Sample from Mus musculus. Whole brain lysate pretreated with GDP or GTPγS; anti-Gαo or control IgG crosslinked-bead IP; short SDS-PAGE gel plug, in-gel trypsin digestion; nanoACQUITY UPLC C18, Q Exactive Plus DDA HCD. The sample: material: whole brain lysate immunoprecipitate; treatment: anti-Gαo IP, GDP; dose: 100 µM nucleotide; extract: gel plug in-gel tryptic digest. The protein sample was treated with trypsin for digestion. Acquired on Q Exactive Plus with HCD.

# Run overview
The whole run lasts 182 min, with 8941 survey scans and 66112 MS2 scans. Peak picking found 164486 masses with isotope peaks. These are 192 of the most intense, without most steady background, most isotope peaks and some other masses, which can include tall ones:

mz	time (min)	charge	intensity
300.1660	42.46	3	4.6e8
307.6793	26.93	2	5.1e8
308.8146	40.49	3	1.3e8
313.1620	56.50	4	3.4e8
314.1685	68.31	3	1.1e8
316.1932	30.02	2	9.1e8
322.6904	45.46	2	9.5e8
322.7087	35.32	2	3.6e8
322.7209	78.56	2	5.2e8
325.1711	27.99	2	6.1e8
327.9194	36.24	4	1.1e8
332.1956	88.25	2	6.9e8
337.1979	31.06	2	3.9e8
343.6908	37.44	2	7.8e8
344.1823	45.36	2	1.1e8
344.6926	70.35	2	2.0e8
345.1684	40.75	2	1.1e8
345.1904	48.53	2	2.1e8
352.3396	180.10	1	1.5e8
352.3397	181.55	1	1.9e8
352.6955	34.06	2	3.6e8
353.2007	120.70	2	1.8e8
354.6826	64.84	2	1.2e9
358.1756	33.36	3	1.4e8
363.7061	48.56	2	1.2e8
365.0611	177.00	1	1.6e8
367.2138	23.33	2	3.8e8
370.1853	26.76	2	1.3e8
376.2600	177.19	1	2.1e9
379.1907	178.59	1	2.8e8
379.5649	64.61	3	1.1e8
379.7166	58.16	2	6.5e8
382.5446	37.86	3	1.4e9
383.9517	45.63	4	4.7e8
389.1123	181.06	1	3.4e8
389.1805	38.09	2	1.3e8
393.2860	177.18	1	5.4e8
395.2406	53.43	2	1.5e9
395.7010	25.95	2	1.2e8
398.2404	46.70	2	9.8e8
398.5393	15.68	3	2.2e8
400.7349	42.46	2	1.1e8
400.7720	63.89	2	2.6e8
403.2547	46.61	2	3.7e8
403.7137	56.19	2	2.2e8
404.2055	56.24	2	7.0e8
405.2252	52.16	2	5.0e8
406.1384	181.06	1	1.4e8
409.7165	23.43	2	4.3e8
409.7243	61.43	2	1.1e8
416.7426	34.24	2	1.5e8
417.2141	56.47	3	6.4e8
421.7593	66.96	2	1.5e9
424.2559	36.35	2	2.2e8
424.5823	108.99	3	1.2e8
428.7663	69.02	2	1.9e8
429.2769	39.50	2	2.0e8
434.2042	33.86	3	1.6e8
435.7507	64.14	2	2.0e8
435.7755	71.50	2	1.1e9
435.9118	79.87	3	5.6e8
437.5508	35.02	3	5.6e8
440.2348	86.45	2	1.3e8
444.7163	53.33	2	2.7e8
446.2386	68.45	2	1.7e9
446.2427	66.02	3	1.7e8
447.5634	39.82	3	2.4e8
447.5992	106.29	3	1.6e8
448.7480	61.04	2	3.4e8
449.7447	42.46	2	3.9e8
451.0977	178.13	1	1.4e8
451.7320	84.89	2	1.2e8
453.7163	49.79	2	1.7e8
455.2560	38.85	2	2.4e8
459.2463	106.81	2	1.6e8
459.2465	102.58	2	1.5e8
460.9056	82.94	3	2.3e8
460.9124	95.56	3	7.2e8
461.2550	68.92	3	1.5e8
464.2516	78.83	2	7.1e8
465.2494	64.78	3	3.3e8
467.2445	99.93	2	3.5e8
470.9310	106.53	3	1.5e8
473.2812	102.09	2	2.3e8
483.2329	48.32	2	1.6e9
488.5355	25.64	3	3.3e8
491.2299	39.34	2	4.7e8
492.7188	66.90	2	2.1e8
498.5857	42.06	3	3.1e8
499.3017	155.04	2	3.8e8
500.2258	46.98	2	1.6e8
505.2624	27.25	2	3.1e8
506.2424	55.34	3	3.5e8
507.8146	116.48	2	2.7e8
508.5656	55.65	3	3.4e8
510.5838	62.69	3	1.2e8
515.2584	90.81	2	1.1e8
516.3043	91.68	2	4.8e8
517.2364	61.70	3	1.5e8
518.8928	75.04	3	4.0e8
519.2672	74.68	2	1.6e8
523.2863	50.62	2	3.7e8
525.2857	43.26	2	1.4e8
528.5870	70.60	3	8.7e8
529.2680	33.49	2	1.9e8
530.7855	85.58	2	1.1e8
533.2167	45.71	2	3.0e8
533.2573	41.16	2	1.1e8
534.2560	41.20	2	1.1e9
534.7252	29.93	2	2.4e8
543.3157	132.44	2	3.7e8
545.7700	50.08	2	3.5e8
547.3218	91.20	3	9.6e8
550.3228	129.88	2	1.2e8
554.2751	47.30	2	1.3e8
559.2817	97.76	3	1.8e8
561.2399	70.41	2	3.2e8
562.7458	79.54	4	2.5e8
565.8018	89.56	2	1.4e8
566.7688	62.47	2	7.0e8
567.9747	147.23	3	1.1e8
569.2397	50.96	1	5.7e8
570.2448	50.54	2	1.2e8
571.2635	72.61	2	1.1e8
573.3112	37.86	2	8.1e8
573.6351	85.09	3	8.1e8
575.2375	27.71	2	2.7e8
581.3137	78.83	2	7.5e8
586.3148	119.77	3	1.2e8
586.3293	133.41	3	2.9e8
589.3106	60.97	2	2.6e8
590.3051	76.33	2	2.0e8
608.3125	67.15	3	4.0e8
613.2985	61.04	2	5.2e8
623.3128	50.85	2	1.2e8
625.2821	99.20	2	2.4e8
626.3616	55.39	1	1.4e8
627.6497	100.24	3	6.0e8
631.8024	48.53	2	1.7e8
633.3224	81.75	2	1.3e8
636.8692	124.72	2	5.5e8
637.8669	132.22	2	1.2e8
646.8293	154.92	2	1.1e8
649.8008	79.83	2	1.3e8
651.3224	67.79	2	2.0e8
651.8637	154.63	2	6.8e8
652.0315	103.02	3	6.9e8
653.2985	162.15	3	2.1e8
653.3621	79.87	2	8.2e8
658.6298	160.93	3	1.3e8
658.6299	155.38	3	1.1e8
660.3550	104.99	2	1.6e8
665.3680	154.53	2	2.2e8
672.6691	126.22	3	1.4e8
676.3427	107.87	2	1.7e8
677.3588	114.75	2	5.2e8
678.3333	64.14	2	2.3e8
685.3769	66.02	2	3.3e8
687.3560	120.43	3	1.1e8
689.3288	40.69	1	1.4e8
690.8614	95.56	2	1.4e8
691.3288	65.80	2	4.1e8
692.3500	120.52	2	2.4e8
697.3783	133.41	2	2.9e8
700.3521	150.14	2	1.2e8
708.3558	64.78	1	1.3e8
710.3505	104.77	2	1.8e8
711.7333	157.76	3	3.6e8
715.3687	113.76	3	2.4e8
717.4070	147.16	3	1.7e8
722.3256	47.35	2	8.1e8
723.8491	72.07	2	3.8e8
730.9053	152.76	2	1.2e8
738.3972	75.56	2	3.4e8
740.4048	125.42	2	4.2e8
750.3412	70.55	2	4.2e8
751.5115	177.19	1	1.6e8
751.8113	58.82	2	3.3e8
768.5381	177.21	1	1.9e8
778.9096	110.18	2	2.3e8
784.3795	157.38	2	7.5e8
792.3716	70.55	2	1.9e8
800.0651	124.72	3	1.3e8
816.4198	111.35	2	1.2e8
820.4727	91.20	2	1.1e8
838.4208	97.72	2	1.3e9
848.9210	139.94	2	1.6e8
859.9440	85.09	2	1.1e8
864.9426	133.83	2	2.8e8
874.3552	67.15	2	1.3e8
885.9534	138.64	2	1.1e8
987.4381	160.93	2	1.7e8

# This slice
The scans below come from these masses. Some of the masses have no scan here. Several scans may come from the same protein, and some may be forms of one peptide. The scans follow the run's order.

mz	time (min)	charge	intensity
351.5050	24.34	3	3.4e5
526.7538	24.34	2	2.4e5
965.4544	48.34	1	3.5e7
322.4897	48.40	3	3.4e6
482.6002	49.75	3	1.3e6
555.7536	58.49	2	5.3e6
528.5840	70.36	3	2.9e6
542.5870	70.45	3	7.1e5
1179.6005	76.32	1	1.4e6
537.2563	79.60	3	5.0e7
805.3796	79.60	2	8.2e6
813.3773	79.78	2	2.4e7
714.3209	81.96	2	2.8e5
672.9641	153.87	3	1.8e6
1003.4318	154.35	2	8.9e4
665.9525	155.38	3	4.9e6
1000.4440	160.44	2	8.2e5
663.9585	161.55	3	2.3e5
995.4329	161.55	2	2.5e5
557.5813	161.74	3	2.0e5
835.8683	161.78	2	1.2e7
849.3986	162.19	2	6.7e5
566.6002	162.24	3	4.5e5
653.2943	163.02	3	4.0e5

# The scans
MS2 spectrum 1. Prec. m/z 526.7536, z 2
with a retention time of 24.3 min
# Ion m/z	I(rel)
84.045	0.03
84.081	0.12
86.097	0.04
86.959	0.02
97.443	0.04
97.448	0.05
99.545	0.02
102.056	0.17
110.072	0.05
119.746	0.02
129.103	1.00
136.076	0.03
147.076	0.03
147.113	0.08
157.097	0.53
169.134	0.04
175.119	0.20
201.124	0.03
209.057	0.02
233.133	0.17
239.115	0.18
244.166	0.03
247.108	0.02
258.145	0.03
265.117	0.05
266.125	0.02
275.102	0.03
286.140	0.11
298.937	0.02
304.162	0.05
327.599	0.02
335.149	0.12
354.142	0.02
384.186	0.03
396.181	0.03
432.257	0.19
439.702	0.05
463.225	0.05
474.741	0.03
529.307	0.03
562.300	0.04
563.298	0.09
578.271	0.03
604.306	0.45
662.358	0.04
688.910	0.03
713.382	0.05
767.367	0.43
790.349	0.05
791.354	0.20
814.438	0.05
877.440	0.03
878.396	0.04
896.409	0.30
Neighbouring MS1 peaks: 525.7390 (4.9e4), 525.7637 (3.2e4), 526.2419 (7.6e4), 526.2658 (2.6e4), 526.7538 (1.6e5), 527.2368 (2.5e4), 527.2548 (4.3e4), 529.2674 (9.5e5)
Explained peaks:
- y(1) +R, 175.12
- y(2) +E, 304.16
- y(3) +K, 432.26
- y(5) +GD, 604.31
- y(6) +Y, 767.37
- y(6)^2, 384.19
- y(7) +E, 896.41
- b(2) +GV, 157.10
- b(3) +E, 286.14
- b(8), 878.40
- b(8)^2, 439.70
- a(2), 129.10
- a(3), 258.15
- Imm-E-18, 84.05
- Imm-K-17, 84.08
- Imm-E, 102.06
- Imm-Y, 136.08
Best match: GVEYGDKER, 99%

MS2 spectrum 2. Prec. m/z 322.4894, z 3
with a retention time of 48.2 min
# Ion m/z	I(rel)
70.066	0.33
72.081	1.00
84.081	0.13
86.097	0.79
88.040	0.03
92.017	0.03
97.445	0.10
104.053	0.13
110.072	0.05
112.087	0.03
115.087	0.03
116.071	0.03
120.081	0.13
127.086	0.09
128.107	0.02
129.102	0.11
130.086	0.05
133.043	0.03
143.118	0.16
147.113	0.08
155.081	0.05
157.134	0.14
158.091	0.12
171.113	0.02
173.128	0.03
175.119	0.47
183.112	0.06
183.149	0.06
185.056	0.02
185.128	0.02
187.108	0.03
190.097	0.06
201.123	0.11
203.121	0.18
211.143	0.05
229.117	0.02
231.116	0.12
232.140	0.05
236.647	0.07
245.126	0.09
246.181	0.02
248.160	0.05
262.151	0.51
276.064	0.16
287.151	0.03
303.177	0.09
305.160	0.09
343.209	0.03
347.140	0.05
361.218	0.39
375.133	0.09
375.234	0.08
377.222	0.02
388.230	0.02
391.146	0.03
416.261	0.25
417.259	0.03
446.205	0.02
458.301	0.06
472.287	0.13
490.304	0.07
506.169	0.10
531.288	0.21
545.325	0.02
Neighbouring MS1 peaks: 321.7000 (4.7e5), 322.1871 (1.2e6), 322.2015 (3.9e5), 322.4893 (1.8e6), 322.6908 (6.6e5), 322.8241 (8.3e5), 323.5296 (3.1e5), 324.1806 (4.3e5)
Explained peaks:
- y(1) +R, 175.12
- y(2) +S, 262.15
- y(3) +V, 361.22
- b(2) +MV, 231.12
- b(3) +C(+57.02), 391.15
- b(4) +D, 506.17
- y(1)-17, 158.09
- y(2)-17, 245.13
- y(3)-18, 343.21
- a(2), 203.12
- VS internal, 187.11
- C(+57.02)D internal, 276.06
- VC(+57.02)D internal, 375.13
- Imm-V, 72.08
- Imm-D, 88.04
- Imm-M, 104.05
- Imm-R-17, 112.09
- Imm-C(cam), 133.04
Best match: MVC(+57.02)DVVSR, 99%

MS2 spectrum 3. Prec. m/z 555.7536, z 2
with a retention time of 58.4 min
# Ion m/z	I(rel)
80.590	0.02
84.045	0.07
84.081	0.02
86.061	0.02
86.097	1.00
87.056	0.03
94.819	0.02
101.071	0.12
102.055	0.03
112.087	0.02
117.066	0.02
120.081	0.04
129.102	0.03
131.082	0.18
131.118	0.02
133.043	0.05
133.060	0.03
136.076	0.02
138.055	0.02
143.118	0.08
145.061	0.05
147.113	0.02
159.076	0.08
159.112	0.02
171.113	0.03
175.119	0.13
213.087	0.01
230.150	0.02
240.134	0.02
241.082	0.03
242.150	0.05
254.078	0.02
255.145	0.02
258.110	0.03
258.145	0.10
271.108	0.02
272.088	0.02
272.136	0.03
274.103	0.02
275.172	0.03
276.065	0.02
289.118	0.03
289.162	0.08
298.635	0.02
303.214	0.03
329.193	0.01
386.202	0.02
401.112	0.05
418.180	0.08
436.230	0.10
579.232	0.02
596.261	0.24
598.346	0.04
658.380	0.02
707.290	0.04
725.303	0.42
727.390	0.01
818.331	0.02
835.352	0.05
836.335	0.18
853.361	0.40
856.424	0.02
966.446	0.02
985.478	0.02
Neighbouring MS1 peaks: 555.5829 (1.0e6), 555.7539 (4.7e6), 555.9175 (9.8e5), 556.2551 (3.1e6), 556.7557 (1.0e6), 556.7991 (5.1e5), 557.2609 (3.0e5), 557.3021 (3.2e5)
Explained peaks:
- y(1) +R, 175.12
- y(2) +N, 289.16
- y(3) +F, 436.23
- y(4) +C(+57.02), 596.26
- y(4)^2, 298.64
- y(5) +E, 725.30
- y(6) +Q, 853.36
- y(7) +I, 966.45
- b(2) +SG, 145.06
- b(3) +I, 258.15
- b(4) +Q, 386.20
- y(2)-17, 272.14
- y(4)-17, 579.23
- y(5)-18, 707.29
- y(6)-18, 835.35
- y(6)-17, 836.34
- y(6)-18^2, 418.18
- b(3)-18, 240.13
- a(2), 117.07
- a(3), 230.15
- GI-28 internal, 143.12
- GI internal, 171.11
- IQ internal, 242.15
- QE internal, 258.11
- Imm-E-18, 84.05
- Imm-L/I, 86.10
- Imm-N, 87.06
- Imm-Q, 101.07
- Imm-E, 102.06
- Imm-R-17, 112.09
- Imm-F, 120.08
- Imm-C(cam), 133.04
Best match: SGIQEC(+57.02)FNR, 99%

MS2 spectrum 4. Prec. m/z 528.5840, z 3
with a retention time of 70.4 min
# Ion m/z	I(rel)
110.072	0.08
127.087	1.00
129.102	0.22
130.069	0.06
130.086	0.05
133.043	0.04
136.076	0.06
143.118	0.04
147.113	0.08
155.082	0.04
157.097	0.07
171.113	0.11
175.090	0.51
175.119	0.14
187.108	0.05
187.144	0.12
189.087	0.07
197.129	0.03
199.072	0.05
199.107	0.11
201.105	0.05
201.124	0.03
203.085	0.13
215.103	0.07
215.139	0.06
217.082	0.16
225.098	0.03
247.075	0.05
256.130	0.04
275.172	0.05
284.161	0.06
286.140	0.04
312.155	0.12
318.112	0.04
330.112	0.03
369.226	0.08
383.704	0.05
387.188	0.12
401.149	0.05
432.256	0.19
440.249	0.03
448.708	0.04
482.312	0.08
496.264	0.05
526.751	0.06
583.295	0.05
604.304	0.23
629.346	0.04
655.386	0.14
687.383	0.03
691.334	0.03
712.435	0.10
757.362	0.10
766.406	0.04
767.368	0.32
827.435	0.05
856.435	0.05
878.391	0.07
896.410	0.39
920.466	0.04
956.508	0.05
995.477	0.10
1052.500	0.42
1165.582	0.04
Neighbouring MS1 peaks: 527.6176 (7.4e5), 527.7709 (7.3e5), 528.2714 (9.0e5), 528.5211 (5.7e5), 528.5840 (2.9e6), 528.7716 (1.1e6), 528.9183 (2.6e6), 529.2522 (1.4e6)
Against scan 1, this peptide measures about 531.24 Da heavier. Shared peaks include scan 1's y(1), y(3), y(5), y(6) and y(7).
Explained peaks:
- y(1) +R, 175.12
- y(3) +KE, 432.26
- y(5) +GD, 604.30
- y(6) +Y, 767.37
- y(7) +E, 896.41
- y(7)^2, 448.71
- y(8) +V, 995.48
- y(9) +G, 1052.50
- y(9)^2, 526.75
- y(10) +L, 1165.58
- y(10)^2, 583.30
- y(12)^2 +DT, 691.33
- b(2) +AM, 203.09
- b(3) +D, 318.11
- y(7)-18, 878.39
- b(4)-18, 401.15
- a(2), 175.09
- GV-28 internal, 129.10
- LG-28 internal, 143.12
- GV internal, 157.10
- LG internal, 171.11
- TL-28 internal, 187.14
- DT-28 internal, 189.09
- TL-18 internal, 197.13
- DT-18 internal, 199.07
- TL internal, 215.14
- DT internal, 217.08
- MD internal, 247.08
- GVE internal, 286.14
- DTLG internal, 387.19
- Imm-Y, 136.08
Best match: AMDTLGVEYGDKER, 99%

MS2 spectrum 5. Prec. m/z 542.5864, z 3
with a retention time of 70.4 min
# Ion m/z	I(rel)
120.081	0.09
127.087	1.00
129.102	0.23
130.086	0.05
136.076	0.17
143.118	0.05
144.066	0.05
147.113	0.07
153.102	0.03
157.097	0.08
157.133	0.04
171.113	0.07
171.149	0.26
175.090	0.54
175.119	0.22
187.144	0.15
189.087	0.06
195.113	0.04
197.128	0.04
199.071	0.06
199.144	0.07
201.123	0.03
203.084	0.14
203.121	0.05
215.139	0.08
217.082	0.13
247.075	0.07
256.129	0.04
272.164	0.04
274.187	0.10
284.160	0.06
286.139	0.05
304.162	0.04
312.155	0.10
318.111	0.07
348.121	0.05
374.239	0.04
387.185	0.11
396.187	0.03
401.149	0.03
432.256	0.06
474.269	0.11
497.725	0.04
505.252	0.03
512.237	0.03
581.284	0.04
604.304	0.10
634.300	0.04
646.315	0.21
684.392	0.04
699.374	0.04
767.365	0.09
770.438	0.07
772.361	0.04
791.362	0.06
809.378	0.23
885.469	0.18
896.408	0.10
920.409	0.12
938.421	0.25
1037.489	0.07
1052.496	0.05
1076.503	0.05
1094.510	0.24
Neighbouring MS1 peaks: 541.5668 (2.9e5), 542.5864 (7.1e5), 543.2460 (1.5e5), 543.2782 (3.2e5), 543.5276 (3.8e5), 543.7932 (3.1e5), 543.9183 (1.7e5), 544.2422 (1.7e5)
Against scan 4, this peptide measures about 42.01 Da heavier. Shared peaks include that scan's b(2), b(3) and y(1). Moved by the same mass: that scan's y(3) to 474.27, y(5) to 646.32, y(6) to 809.38, y(7) to 938.42, y(8) to 1037.49.
Explained peaks:
- y(1) +R, 175.12
- y(2) +E, 304.16
- y(3) +K(+42.01), 474.27
- y(5) +GD, 646.32
- y(6) +Y, 809.38
- y(7) +E, 938.42
- y(8) +V, 1037.49
- y(9) +G, 1094.51
- y(10)^2 +L, 604.30
- b(2) +AM, 203.08
- b(3) +D, 318.11
- y(6)-18, 791.36
- y(6)-18^2, 396.19
- y(7)-18, 920.41
- y(9)-18, 1076.50
- b(4)-18, 401.15
- a(2), 175.09
- GVE internal, 286.14
- MDT internal, 348.12
- DTLG internal, 387.19
- Imm-Y, 136.08
- Imm-K(ac), 143.12
Best match: AMDTLGVEYGDK(+42.01)ER, 85%

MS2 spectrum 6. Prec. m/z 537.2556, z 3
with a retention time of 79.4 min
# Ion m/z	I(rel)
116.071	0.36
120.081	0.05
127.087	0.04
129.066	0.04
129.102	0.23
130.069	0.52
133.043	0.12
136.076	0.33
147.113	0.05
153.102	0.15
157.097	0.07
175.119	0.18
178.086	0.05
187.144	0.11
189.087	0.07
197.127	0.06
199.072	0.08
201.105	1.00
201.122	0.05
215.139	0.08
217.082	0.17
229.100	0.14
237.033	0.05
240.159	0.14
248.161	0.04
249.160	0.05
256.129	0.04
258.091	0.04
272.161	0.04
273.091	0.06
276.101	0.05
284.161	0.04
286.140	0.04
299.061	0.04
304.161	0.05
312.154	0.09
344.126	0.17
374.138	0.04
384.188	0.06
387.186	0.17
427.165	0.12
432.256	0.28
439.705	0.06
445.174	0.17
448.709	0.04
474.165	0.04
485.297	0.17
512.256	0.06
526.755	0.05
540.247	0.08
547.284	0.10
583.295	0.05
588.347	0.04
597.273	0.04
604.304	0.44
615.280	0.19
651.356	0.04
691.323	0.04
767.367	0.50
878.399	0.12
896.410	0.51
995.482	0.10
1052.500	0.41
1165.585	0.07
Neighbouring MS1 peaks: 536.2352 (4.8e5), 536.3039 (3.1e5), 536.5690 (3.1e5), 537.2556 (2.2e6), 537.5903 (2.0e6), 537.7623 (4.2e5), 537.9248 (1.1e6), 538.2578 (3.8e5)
Relative to scan 4, this peptide measures about 26.01 Da heavier. Recurring here: scan 4's y(6), y(7), y(7)^2, y(8), y(9), y(9)^2, y(10) and y(10)^2. Moved by the same mass: scan 4's b(2) to 229.10, b(3) to 344.13.
Explained peaks:
- y(1) +R, 175.12
- y(2) +E, 304.16
- y(3) +K, 432.26
- y(4) +D, 547.28
- y(5) +G, 604.30
- y(6) +Y, 767.37
- y(6)^2, 384.19
- y(7) +E, 896.41
- y(7)^2, 448.71
- y(8) +V, 995.48
- y(9) +G, 1052.50
- y(9)^2, 526.76
- y(10) +L, 1165.59
- y(10)^2, 583.30
- b(2) +(+26.02)-AM, 229.10
- b(3) +D, 344.13
- b(4) +T, 445.17
- b(6) +LG, 615.28
- y(7)-18, 878.40
- y(7)-18^2, 439.71
- b(4)-18, 427.17
- b(5)-18, 540.25
- b(6)-18, 597.27
- a(2), 201.11
- GV-28 internal, 129.10
- GV internal, 157.10
- TL-28 internal, 187.14
- DT-28 internal, 189.09
- TL-18 internal, 197.13
- DT-18 internal, 199.07
- TL internal, 215.14
- DT internal, 217.08
- TLG internal, 272.16
- GVE internal, 286.14
- DTLG internal, 387.19
- Imm-Y, 136.08
Best match: (+26.02)-AMDTLGVEYGDKER, 90%

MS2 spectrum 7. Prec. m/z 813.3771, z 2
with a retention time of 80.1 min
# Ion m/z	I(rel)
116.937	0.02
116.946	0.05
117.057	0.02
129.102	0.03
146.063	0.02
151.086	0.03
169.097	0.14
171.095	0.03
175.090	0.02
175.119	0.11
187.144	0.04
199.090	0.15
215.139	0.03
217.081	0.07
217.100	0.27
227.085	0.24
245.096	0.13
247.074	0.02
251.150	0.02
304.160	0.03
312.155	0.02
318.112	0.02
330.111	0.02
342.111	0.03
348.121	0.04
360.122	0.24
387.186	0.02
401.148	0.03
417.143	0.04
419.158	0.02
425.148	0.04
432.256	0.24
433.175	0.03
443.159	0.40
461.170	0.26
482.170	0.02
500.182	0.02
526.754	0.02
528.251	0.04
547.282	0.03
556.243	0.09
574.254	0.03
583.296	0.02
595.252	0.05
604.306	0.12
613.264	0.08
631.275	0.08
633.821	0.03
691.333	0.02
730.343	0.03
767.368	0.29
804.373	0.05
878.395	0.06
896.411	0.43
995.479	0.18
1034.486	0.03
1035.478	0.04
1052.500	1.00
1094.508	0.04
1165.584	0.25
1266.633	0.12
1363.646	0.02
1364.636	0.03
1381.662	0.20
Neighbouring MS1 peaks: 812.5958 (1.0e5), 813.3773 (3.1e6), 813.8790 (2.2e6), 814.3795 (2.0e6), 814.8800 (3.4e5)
Compared with scan 4, this peptide measures about 42.01 Da heavier. The peaks in common include that scan's y(6), y(7), y(8), y(9), y(9)^2, y(10), y(10)^2 and y(12)^2. Moved by the same mass: scan 4's b(2) to 245.10, b(3) to 360.12.
Explained peaks:
- y(1) +R, 175.12
- y(2) +E, 304.16
- y(3) +K, 432.26
- y(4) +D, 547.28
- y(5) +G, 604.31
- y(6) +Y, 767.37
- y(7) +E, 896.41
- y(8) +V, 995.48
- y(9) +G, 1052.50
- y(9)^2, 526.75
- y(10) +L, 1165.58
- y(10)^2, 583.30
- y(11) +T, 1266.63
- y(11)^2, 633.82
- y(12) +D, 1381.66
- y(12)^2, 691.33
- b(2) +(+42.01)-AM, 245.10
- b(3) +D, 360.12
- b(4) +T, 461.17
- b(5) +L, 574.25
- b(6) +G, 631.28
- b(7) +V, 730.34
- y(7)-18, 878.40
- y(9)-18, 1034.49
- y(9)-17, 1035.48
- y(12)-18, 1363.65
- y(12)-17, 1364.64
- b(2)-18, 227.09
- b(3)-18, 342.11
- b(4)-18, 443.16
- b(5)-18, 556.24
- b(6)-18, 613.26
- a(2), 217.10
- a(4), 433.18
- parent-18^2, 804.37
- TL-28 internal, 187.14
- TL internal, 215.14
- DT internal, 217.08
- MD internal, 247.07
- MDT-18 internal, 330.11
- MDT internal, 348.12
- DTLG internal, 387.19
Best match: (+42.01)-AMDTLGVEYGDKER, 70%

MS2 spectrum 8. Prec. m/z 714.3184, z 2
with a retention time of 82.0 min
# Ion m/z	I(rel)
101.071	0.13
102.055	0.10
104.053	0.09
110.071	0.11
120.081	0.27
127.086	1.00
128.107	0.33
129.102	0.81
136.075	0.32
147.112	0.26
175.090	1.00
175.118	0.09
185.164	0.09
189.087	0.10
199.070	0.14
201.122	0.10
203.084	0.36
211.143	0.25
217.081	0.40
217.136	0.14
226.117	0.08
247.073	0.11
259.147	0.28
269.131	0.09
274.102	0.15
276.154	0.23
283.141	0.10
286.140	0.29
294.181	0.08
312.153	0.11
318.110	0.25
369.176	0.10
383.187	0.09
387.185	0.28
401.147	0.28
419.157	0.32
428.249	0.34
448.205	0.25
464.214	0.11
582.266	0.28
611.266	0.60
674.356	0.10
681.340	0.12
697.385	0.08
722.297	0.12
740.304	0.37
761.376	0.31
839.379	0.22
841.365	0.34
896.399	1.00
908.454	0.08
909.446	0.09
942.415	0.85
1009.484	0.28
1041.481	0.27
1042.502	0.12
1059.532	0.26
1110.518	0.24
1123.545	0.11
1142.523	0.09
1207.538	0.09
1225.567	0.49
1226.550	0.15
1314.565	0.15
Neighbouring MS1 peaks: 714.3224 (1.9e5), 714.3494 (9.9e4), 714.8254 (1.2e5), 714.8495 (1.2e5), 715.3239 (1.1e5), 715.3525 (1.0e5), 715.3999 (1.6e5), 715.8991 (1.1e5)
Relative to scan 4, this peptide measures about 156.11 Da lighter. Shared peaks include that scan's b(2) and b(3). Shifted by that mass: scan 4's y(3) to 276.15 (y(2) here), y(5) to 448.21 (y(4) here), y(6) to 611.27 (y(5) here), y(7) to 740.30 (y(6) here), y(8) to 839.38 (y(7) here).
Explained peaks:
- y(2) +KE, 276.15
- y(4) +GD, 448.21
- y(5) +Y, 611.27
- y(6) +E, 740.30
- y(7) +V, 839.38
- y(8) +G, 896.40
- y(9) +L, 1009.48
- y(10) +T, 1110.52
- y(11) +D, 1225.57
- b(2) +AM, 203.08
- b(3) +D, 318.11
- b(4) +T, 419.16
- y(6)-18, 722.30
- y(11)-18, 1207.54
- b(4)-18, 401.15
- a(2), 175.09
- GVE internal, 286.14
- DTLG internal, 387.19
- YGDK internal, 464.21
- Imm-E, 102.06
- Imm-M, 104.05
- Imm-Y, 136.08
Best match: AMDTLGVEYGDKE, 99%

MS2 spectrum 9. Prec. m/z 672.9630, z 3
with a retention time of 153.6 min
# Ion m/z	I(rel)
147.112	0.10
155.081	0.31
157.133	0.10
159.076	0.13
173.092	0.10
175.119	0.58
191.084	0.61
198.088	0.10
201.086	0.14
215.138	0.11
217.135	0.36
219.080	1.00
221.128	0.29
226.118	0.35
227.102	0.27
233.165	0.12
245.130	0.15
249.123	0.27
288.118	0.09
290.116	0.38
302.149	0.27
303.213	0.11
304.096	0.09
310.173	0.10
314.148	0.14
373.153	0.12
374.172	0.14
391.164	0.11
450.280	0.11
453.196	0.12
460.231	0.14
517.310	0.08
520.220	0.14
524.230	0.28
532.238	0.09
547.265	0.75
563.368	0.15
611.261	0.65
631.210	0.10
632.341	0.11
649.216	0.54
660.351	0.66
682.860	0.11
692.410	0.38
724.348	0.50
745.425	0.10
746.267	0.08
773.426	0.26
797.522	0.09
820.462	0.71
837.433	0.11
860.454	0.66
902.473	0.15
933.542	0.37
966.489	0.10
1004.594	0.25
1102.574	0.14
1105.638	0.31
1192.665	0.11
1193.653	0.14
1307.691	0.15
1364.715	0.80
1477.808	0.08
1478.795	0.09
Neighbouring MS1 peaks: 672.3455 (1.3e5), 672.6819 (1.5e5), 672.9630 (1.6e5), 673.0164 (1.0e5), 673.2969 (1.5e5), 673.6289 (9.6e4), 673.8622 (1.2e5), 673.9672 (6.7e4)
Explained peaks:
- y(1) +R, 175.12
- y(3) +MM(+15.99), 453.20
- y(3)^2, 227.10
- y(4) +A, 524.23
- y(5) +S, 611.26
- y(6) +L, 724.35
- y(7) +L, 837.43
- y(8) +E, 966.49
- b(2) +(+43.01)-ME, 304.10
- b(5) +DTE, 649.22
- b(6) +P, 746.27
- y(4)-64, 460.23
- y(5)-64, 547.27
- y(6)-64, 660.35
- y(8)-64, 902.47
- b(5)-18, 631.21
- SAE internal, 288.12
- SAM internal, 290.12
- EPF internal, 374.17
- PFSAE internal, 532.24
Best match: (+43.01)-MEDTEPFSAELLSAMM(+15.99)R, 55%; else (+43.01)-MEDTEPFSAELLSAM(+15.99)MR, 35%

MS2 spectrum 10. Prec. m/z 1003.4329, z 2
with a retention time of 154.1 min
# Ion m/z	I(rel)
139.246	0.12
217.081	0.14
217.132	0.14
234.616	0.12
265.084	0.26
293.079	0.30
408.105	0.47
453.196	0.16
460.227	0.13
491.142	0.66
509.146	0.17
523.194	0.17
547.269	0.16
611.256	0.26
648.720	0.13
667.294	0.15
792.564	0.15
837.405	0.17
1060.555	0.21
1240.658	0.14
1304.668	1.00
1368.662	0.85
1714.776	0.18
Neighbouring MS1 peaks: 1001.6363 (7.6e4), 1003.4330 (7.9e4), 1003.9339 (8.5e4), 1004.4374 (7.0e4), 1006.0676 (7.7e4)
Explained peaks:
- y(3) +MM(+15.99)R, 453.20
- y(5) +SA, 611.26
- y(12), 1368.66
- b(2) +M(+31.99)E, 293.08
- b(3) +D, 408.11
- b(4) +T, 509.15
- y(12)-64, 1304.67
- b(4)-18, 491.14
- a(2), 265.08
- DT internal, 217.08
Best match: M(+31.99)EDTEPFSAELLSAMM(+15.99)R, 20%; else M(+31.99)EDTEPFSAELLSAM(+15.99)MR, 15%

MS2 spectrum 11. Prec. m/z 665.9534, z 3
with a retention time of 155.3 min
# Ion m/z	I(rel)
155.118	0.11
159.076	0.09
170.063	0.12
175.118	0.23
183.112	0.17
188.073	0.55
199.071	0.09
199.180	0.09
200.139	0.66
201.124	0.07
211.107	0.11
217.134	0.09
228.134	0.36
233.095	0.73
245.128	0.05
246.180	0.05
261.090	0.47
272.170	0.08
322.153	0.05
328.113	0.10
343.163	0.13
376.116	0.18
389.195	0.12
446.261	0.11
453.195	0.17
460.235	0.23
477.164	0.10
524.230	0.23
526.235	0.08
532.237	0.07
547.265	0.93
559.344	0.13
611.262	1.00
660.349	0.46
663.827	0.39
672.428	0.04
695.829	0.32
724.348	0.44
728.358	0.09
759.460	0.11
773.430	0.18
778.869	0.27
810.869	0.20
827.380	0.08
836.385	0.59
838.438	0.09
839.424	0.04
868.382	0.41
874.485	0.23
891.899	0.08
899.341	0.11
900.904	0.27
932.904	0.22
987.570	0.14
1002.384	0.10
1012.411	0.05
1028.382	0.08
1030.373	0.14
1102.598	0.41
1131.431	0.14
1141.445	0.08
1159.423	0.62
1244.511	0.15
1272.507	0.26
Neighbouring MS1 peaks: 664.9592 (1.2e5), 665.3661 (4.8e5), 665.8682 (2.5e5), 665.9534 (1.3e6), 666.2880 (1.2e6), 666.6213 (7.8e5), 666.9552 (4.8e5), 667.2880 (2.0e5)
Explained peaks:
- y(1) +R, 175.12
- y(2) +M(+15.99), 322.15
- y(3) +M, 453.20
- y(4) +A, 524.23
- y(5) +S, 611.26
- y(6) +L, 724.35
- y(14)^2, 810.87
- y(15)^2 +D, 868.38
- y(16)^2 +E, 932.90
- b(2) +ME, 261.09
- b(3) +D, 376.12
- b(4) +T, 477.16
- b(9), 1030.37
- b(10) +E, 1159.42
- b(11) +L, 1272.51
- y(3)-64, 389.20
- y(4)-64, 460.24
- y(5)-64, 547.27
- y(6)-64, 660.35
- y(7)-64, 773.43
- y(14)-64^2, 778.87
- y(15)-64^2, 836.39
- y(16)-64^2, 900.90
- a(2), 233.10
- a(9), 1002.38
- a(10), 1131.43
- a(11), 1244.51
- PFSAE internal, 532.24
Best match: MEDTEPFSAELLSAMM(+15.99)R with a sodium ion in place of a proton (+21.982 Da) (unlocalised), 80%; else MEDTEPFSAELLSAM(+15.99)MR + a sodium ion in place of a proton (+21.982 Da) (site open), 10%

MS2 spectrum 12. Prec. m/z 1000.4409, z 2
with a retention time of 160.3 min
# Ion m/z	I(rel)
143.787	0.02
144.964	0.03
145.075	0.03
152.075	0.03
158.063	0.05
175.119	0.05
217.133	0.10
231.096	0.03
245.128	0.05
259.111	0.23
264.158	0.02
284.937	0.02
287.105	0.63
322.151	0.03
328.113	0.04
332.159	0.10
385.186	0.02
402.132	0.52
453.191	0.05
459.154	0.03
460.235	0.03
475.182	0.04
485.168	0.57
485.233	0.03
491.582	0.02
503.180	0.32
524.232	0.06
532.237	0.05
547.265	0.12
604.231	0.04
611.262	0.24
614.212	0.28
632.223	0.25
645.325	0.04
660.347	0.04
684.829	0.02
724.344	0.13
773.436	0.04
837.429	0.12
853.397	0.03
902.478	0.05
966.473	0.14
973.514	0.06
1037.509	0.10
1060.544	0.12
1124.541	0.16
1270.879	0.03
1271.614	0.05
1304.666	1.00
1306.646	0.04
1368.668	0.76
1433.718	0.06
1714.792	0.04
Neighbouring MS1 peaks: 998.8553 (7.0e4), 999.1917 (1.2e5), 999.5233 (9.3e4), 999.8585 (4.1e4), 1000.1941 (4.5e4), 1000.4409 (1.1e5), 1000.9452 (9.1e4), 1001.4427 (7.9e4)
Explained peaks:
- y(1) +R, 175.12
- y(2) +M(+15.99), 322.15
- y(3) +M, 453.19
- y(4) +A, 524.23
- y(5) +S, 611.26
- y(6) +L, 724.34
- y(7) +L, 837.43
- y(8) +E, 966.47
- y(9) +A, 1037.51
- y(10) +S, 1124.54
- y(11) +F, 1271.61
- y(12) +P, 1368.67
- y(12)^2, 684.83
- b(1) +(+26.02)-M, 158.06
- b(2) +E, 287.11
- b(3) +D, 402.13
- b(4) +T, 503.18
- b(5) +E, 632.22
- y(4)-64, 460.24
- y(5)-64, 547.27
- y(6)-64, 660.35
- y(7)-64, 773.44
- y(8)-64, 902.48
- y(9)-64, 973.51
- y(10)-64, 1060.54
- y(12)-64, 1304.67
- b(4)-18, 485.17
- b(5)-18, 614.21
- a(2), 259.11
- a(4), 475.18
- a(5), 604.23
- PF-28 internal, 217.13
- TE internal, 231.10
- PF internal, 245.13
- PFS internal, 332.16
- PFSAE internal, 532.24
- PFSAEL internal, 645.33
Best match: (+26.02)-MEDTEPFSAELLSAMM(+15.99)R, 80%; else (+26.02)-MEDTEPFSAELLSAM(+15.99)MR, 10%

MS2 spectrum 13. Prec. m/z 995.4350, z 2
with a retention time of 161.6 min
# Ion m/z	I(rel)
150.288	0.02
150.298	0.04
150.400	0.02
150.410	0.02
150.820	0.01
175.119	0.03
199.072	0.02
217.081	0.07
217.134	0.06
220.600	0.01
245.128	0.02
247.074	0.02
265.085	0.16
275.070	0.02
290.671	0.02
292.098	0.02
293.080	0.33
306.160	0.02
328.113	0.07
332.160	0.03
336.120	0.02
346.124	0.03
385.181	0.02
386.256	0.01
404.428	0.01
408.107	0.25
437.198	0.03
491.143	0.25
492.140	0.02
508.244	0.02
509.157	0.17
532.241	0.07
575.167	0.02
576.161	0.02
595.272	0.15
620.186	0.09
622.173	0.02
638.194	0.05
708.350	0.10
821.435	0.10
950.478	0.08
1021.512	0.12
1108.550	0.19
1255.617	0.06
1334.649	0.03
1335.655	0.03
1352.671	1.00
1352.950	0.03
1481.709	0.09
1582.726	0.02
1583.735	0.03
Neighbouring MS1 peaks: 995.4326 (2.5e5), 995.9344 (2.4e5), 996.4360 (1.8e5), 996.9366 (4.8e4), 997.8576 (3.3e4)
Explained peaks:
- y(1) +R, 175.12
- y(2) +M, 306.16
- y(3) +M, 437.20
- y(4) +A, 508.24
- y(5) +S, 595.27
- y(6) +L, 708.35
- y(7) +L, 821.44
- y(8) +E, 950.48
- y(9) +A, 1021.51
- y(10) +S, 1108.55
- y(11) +F, 1255.62
- y(12) +P, 1352.67
- y(13) +E, 1481.71
- b(2) +M(+31.99)E, 293.08
- b(3) +D, 408.11
- b(4) +T, 509.16
- b(5) +E, 638.19
- y(12)-18, 1334.65
- y(12)-17, 1335.66
- b(2)-18, 275.07
- b(4)-18, 491.14
- b(5)-18, 620.19
- a(2), 265.09
- DT-18 internal, 199.07
- DT internal, 217.08
- PF-28 internal, 217.13
- PF internal, 245.13
- EDT-18 internal, 328.11
- PFS internal, 332.16
- EDT internal, 346.12
- PFSAE internal, 532.24
Best match: M(+31.99)EDTEPFSAELLSAMMR, 85%

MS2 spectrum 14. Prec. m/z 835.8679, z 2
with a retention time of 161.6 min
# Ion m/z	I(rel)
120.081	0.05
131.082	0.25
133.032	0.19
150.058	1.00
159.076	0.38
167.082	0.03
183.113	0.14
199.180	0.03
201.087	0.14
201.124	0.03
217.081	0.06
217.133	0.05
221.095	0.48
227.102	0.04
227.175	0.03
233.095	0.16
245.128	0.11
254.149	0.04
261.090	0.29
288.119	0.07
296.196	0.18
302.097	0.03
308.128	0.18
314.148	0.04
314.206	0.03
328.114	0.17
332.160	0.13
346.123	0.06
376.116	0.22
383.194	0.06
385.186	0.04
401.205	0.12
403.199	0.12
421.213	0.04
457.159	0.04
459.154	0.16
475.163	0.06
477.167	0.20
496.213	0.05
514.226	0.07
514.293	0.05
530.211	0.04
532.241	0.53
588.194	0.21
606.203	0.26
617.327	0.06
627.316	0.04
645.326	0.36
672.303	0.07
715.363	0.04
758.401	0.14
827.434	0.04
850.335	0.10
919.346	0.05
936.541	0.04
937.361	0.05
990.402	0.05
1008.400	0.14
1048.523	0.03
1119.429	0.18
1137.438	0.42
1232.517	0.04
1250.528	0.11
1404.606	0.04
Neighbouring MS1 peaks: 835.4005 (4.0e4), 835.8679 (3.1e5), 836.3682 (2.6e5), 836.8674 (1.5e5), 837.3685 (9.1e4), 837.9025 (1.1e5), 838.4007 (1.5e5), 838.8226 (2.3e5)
Explained peaks:
- y(1) +M, 150.06
- y(2) +A, 221.10
- y(3) +S, 308.13
- y(4) +L, 421.21
- b(2) +ME, 261.09
- b(3) +D, 376.12
- b(4) +T, 477.17
- b(5) +E, 606.20
- b(7) +PF, 850.34
- b(8) +S, 937.36
- b(9) +A, 1008.40
- b(10) +E, 1137.44
- b(11) +L, 1250.53
- y(4)-18, 403.20
- y(6)-18, 645.33
- b(4)-18, 459.15
- b(5)-18, 588.19
- b(8)-18, 919.35
- b(9)-18, 990.40
- b(10)-18, 1119.43
- b(11)-18, 1232.52
- a(2), 233.10
- SA-28 internal, 131.08
- SA internal, 159.08
- LS-18 internal, 183.11
- LL-28 internal, 199.18
- AE internal, 201.09
- LS internal, 201.12
- DT internal, 217.08
- PF-28 internal, 217.13
- EP internal, 227.10
- LL internal, 227.18
- PF internal, 245.13
- SAE internal, 288.12
- LLS-18 internal, 296.20
- PFS-18 internal, 314.15
- LLS internal, 314.21
- EDT-18 internal, 328.11
- PFS internal, 332.16
- EDT internal, 346.12
- SAEL internal, 401.21
- EDTE internal, 475.16
- PFSAE internal, 532.24
- Imm-F, 120.08
Best match: MEDTEPFSAELLSAM, 99%

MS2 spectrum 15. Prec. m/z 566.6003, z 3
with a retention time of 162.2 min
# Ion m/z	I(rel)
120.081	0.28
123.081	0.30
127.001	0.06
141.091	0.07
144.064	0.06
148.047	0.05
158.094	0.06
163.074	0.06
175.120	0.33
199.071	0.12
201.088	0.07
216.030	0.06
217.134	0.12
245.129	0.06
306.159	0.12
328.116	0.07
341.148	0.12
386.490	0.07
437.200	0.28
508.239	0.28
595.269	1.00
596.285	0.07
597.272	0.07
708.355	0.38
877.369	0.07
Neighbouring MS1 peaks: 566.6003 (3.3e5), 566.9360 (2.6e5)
Relative to scan 13, the neutral mass is about 292.08 Da lighter. The peaks in common include scan 13's y(1), y(2), y(3), y(4), y(5) and y(6).
Explained peaks:
- y(1) +R, 175.12
- y(2) +M, 306.16
- y(3) +M, 437.20
- y(4) +A, 508.24
- y(5) +S, 595.27
- y(6) +L, 708.36
- b(8), 877.37
- y(1)-17, 158.09
- b(2)-18, 199.07
- b(3)-18, 328.12
- AE internal, 201.09
- PF-28 internal, 217.13
- PF internal, 245.13
- Imm-F, 120.08
Best match: DTEPFSAELLSAMMR, 99%

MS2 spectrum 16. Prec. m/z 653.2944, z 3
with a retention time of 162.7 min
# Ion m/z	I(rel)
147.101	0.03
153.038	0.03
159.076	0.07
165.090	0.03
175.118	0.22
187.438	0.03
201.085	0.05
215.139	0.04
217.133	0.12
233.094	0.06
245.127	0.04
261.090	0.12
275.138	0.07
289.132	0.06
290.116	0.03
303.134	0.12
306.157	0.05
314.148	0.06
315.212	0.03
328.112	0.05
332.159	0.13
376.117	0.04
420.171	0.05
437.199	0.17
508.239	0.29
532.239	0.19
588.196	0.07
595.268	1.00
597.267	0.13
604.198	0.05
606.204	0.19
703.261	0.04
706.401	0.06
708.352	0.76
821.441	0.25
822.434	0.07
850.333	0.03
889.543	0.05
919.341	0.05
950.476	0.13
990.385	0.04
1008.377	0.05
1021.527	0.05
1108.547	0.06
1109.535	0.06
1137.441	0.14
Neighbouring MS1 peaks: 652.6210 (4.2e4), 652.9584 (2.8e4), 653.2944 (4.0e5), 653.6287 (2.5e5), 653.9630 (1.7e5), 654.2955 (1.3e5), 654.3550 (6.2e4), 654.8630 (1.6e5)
Compared with scan 13, this peptide measures about 31.99 Da lighter. The peaks in common include that scan's y(3), y(4), y(5), y(6), y(7), y(8), y(9) and y(10). Moved by the same mass: scan 13's b(2) to 261.09, b(3) to 376.12, b(5) to 606.20.
Explained peaks:
- y(1) +R, 175.12
- y(2) +M, 306.16
- y(3) +M, 437.20
- y(4) +A, 508.24
- y(5) +S, 595.27
- y(6) +L, 708.35
- y(7) +L, 821.44
- y(8) +E, 950.48
- y(9) +A, 1021.53
- y(10) +S, 1108.55
- b(2) +ME, 261.09
- b(3) +D, 376.12
- b(5) +TE, 606.20
- b(6) +P, 703.26
- b(7) +F, 850.33
- b(10) +SAE, 1137.44
- y(2)-17, 289.13
- y(3)-17, 420.17
- b(5)-18, 588.20
- b(8)-18, 919.34
- b(9)-18, 990.39
- a(2), 233.09
- SA internal, 159.08
- AE internal, 201.09
- PF-28 internal, 217.13
- PF internal, 245.13
- SAM internal, 290.12
- PFS-18 internal, 314.15
- PFS internal, 332.16
- PFSAE internal, 532.24
Best match: MEDTEPFSAELLSAMMR, 99%

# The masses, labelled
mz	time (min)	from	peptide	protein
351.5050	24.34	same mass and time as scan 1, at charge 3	GVEYGDKER	Gnao1
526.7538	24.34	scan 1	GVEYGDKER	Gnao1
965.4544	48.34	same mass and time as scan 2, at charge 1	MVC(+57.02)DVVSR	Gnao1
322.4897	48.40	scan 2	MVC(+57.02)DVVSR	Gnao1
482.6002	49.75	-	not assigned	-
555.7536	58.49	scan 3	SGIQEC(+57.02)FNR	Gnao1
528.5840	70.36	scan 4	AMDTLGVEYGDKER	Gnao1
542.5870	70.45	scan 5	AMDTLGVEYGDK(+42.01)ER	Gnao1
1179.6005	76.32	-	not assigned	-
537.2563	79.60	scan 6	(+26.02)-AMDTLGVEYGDKER	Gnao1
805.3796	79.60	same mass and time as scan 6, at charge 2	(+26.02)-AMDTLGVEYGDKER	Gnao1
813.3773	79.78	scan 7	(+42.01)-AMDTLGVEYGDKER (uncertain)	Gnao1, if the peptide is right
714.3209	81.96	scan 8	AMDTLGVEYGDKE	Gnao1
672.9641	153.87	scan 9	(+43.01)-MEDTEPFSAELLSAMM(+15.99)R (site uncertain)	Gnao1
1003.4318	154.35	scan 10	M(+31.99)EDTEPFSAELLSAMM(+15.99)R (only a guess)	Gnao1, if the peptide is right
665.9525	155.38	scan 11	MEDTEPFSAELLSAMM(+15.99)R with a sodium ion in place of a proton (+21.982 Da) (unlocalised) (site uncertain)	Gnao1
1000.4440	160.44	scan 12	(+26.02)-MEDTEPFSAELLSAMM(+15.99)R (site uncertain)	Gnao1
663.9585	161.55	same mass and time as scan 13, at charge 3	M(+31.99)EDTEPFSAELLSAMMR	Gnao1
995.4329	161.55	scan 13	M(+31.99)EDTEPFSAELLSAMMR	Gnao1
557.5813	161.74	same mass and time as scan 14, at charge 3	MEDTEPFSAELLSAM	Gnao1
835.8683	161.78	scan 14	MEDTEPFSAELLSAM	Gnao1
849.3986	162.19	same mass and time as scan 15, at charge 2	DTEPFSAELLSAMMR	Gnao1
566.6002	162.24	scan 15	DTEPFSAELLSAMMR	Gnao1
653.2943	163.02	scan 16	MEDTEPFSAELLSAMMR	Gnao1

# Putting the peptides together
- Scans 1, 2, 3, 4, 5, 6, 8, 9, 11, 12, 13, 14, 15 and 16: 8 peptides of Guanine nucleotide-binding protein G(o) subunit alpha (Gnao1, P18872). These scans cover residues 87-100, 106-130 and 135-143 of its 354 residues. Scans 7 and 10 may belong here too.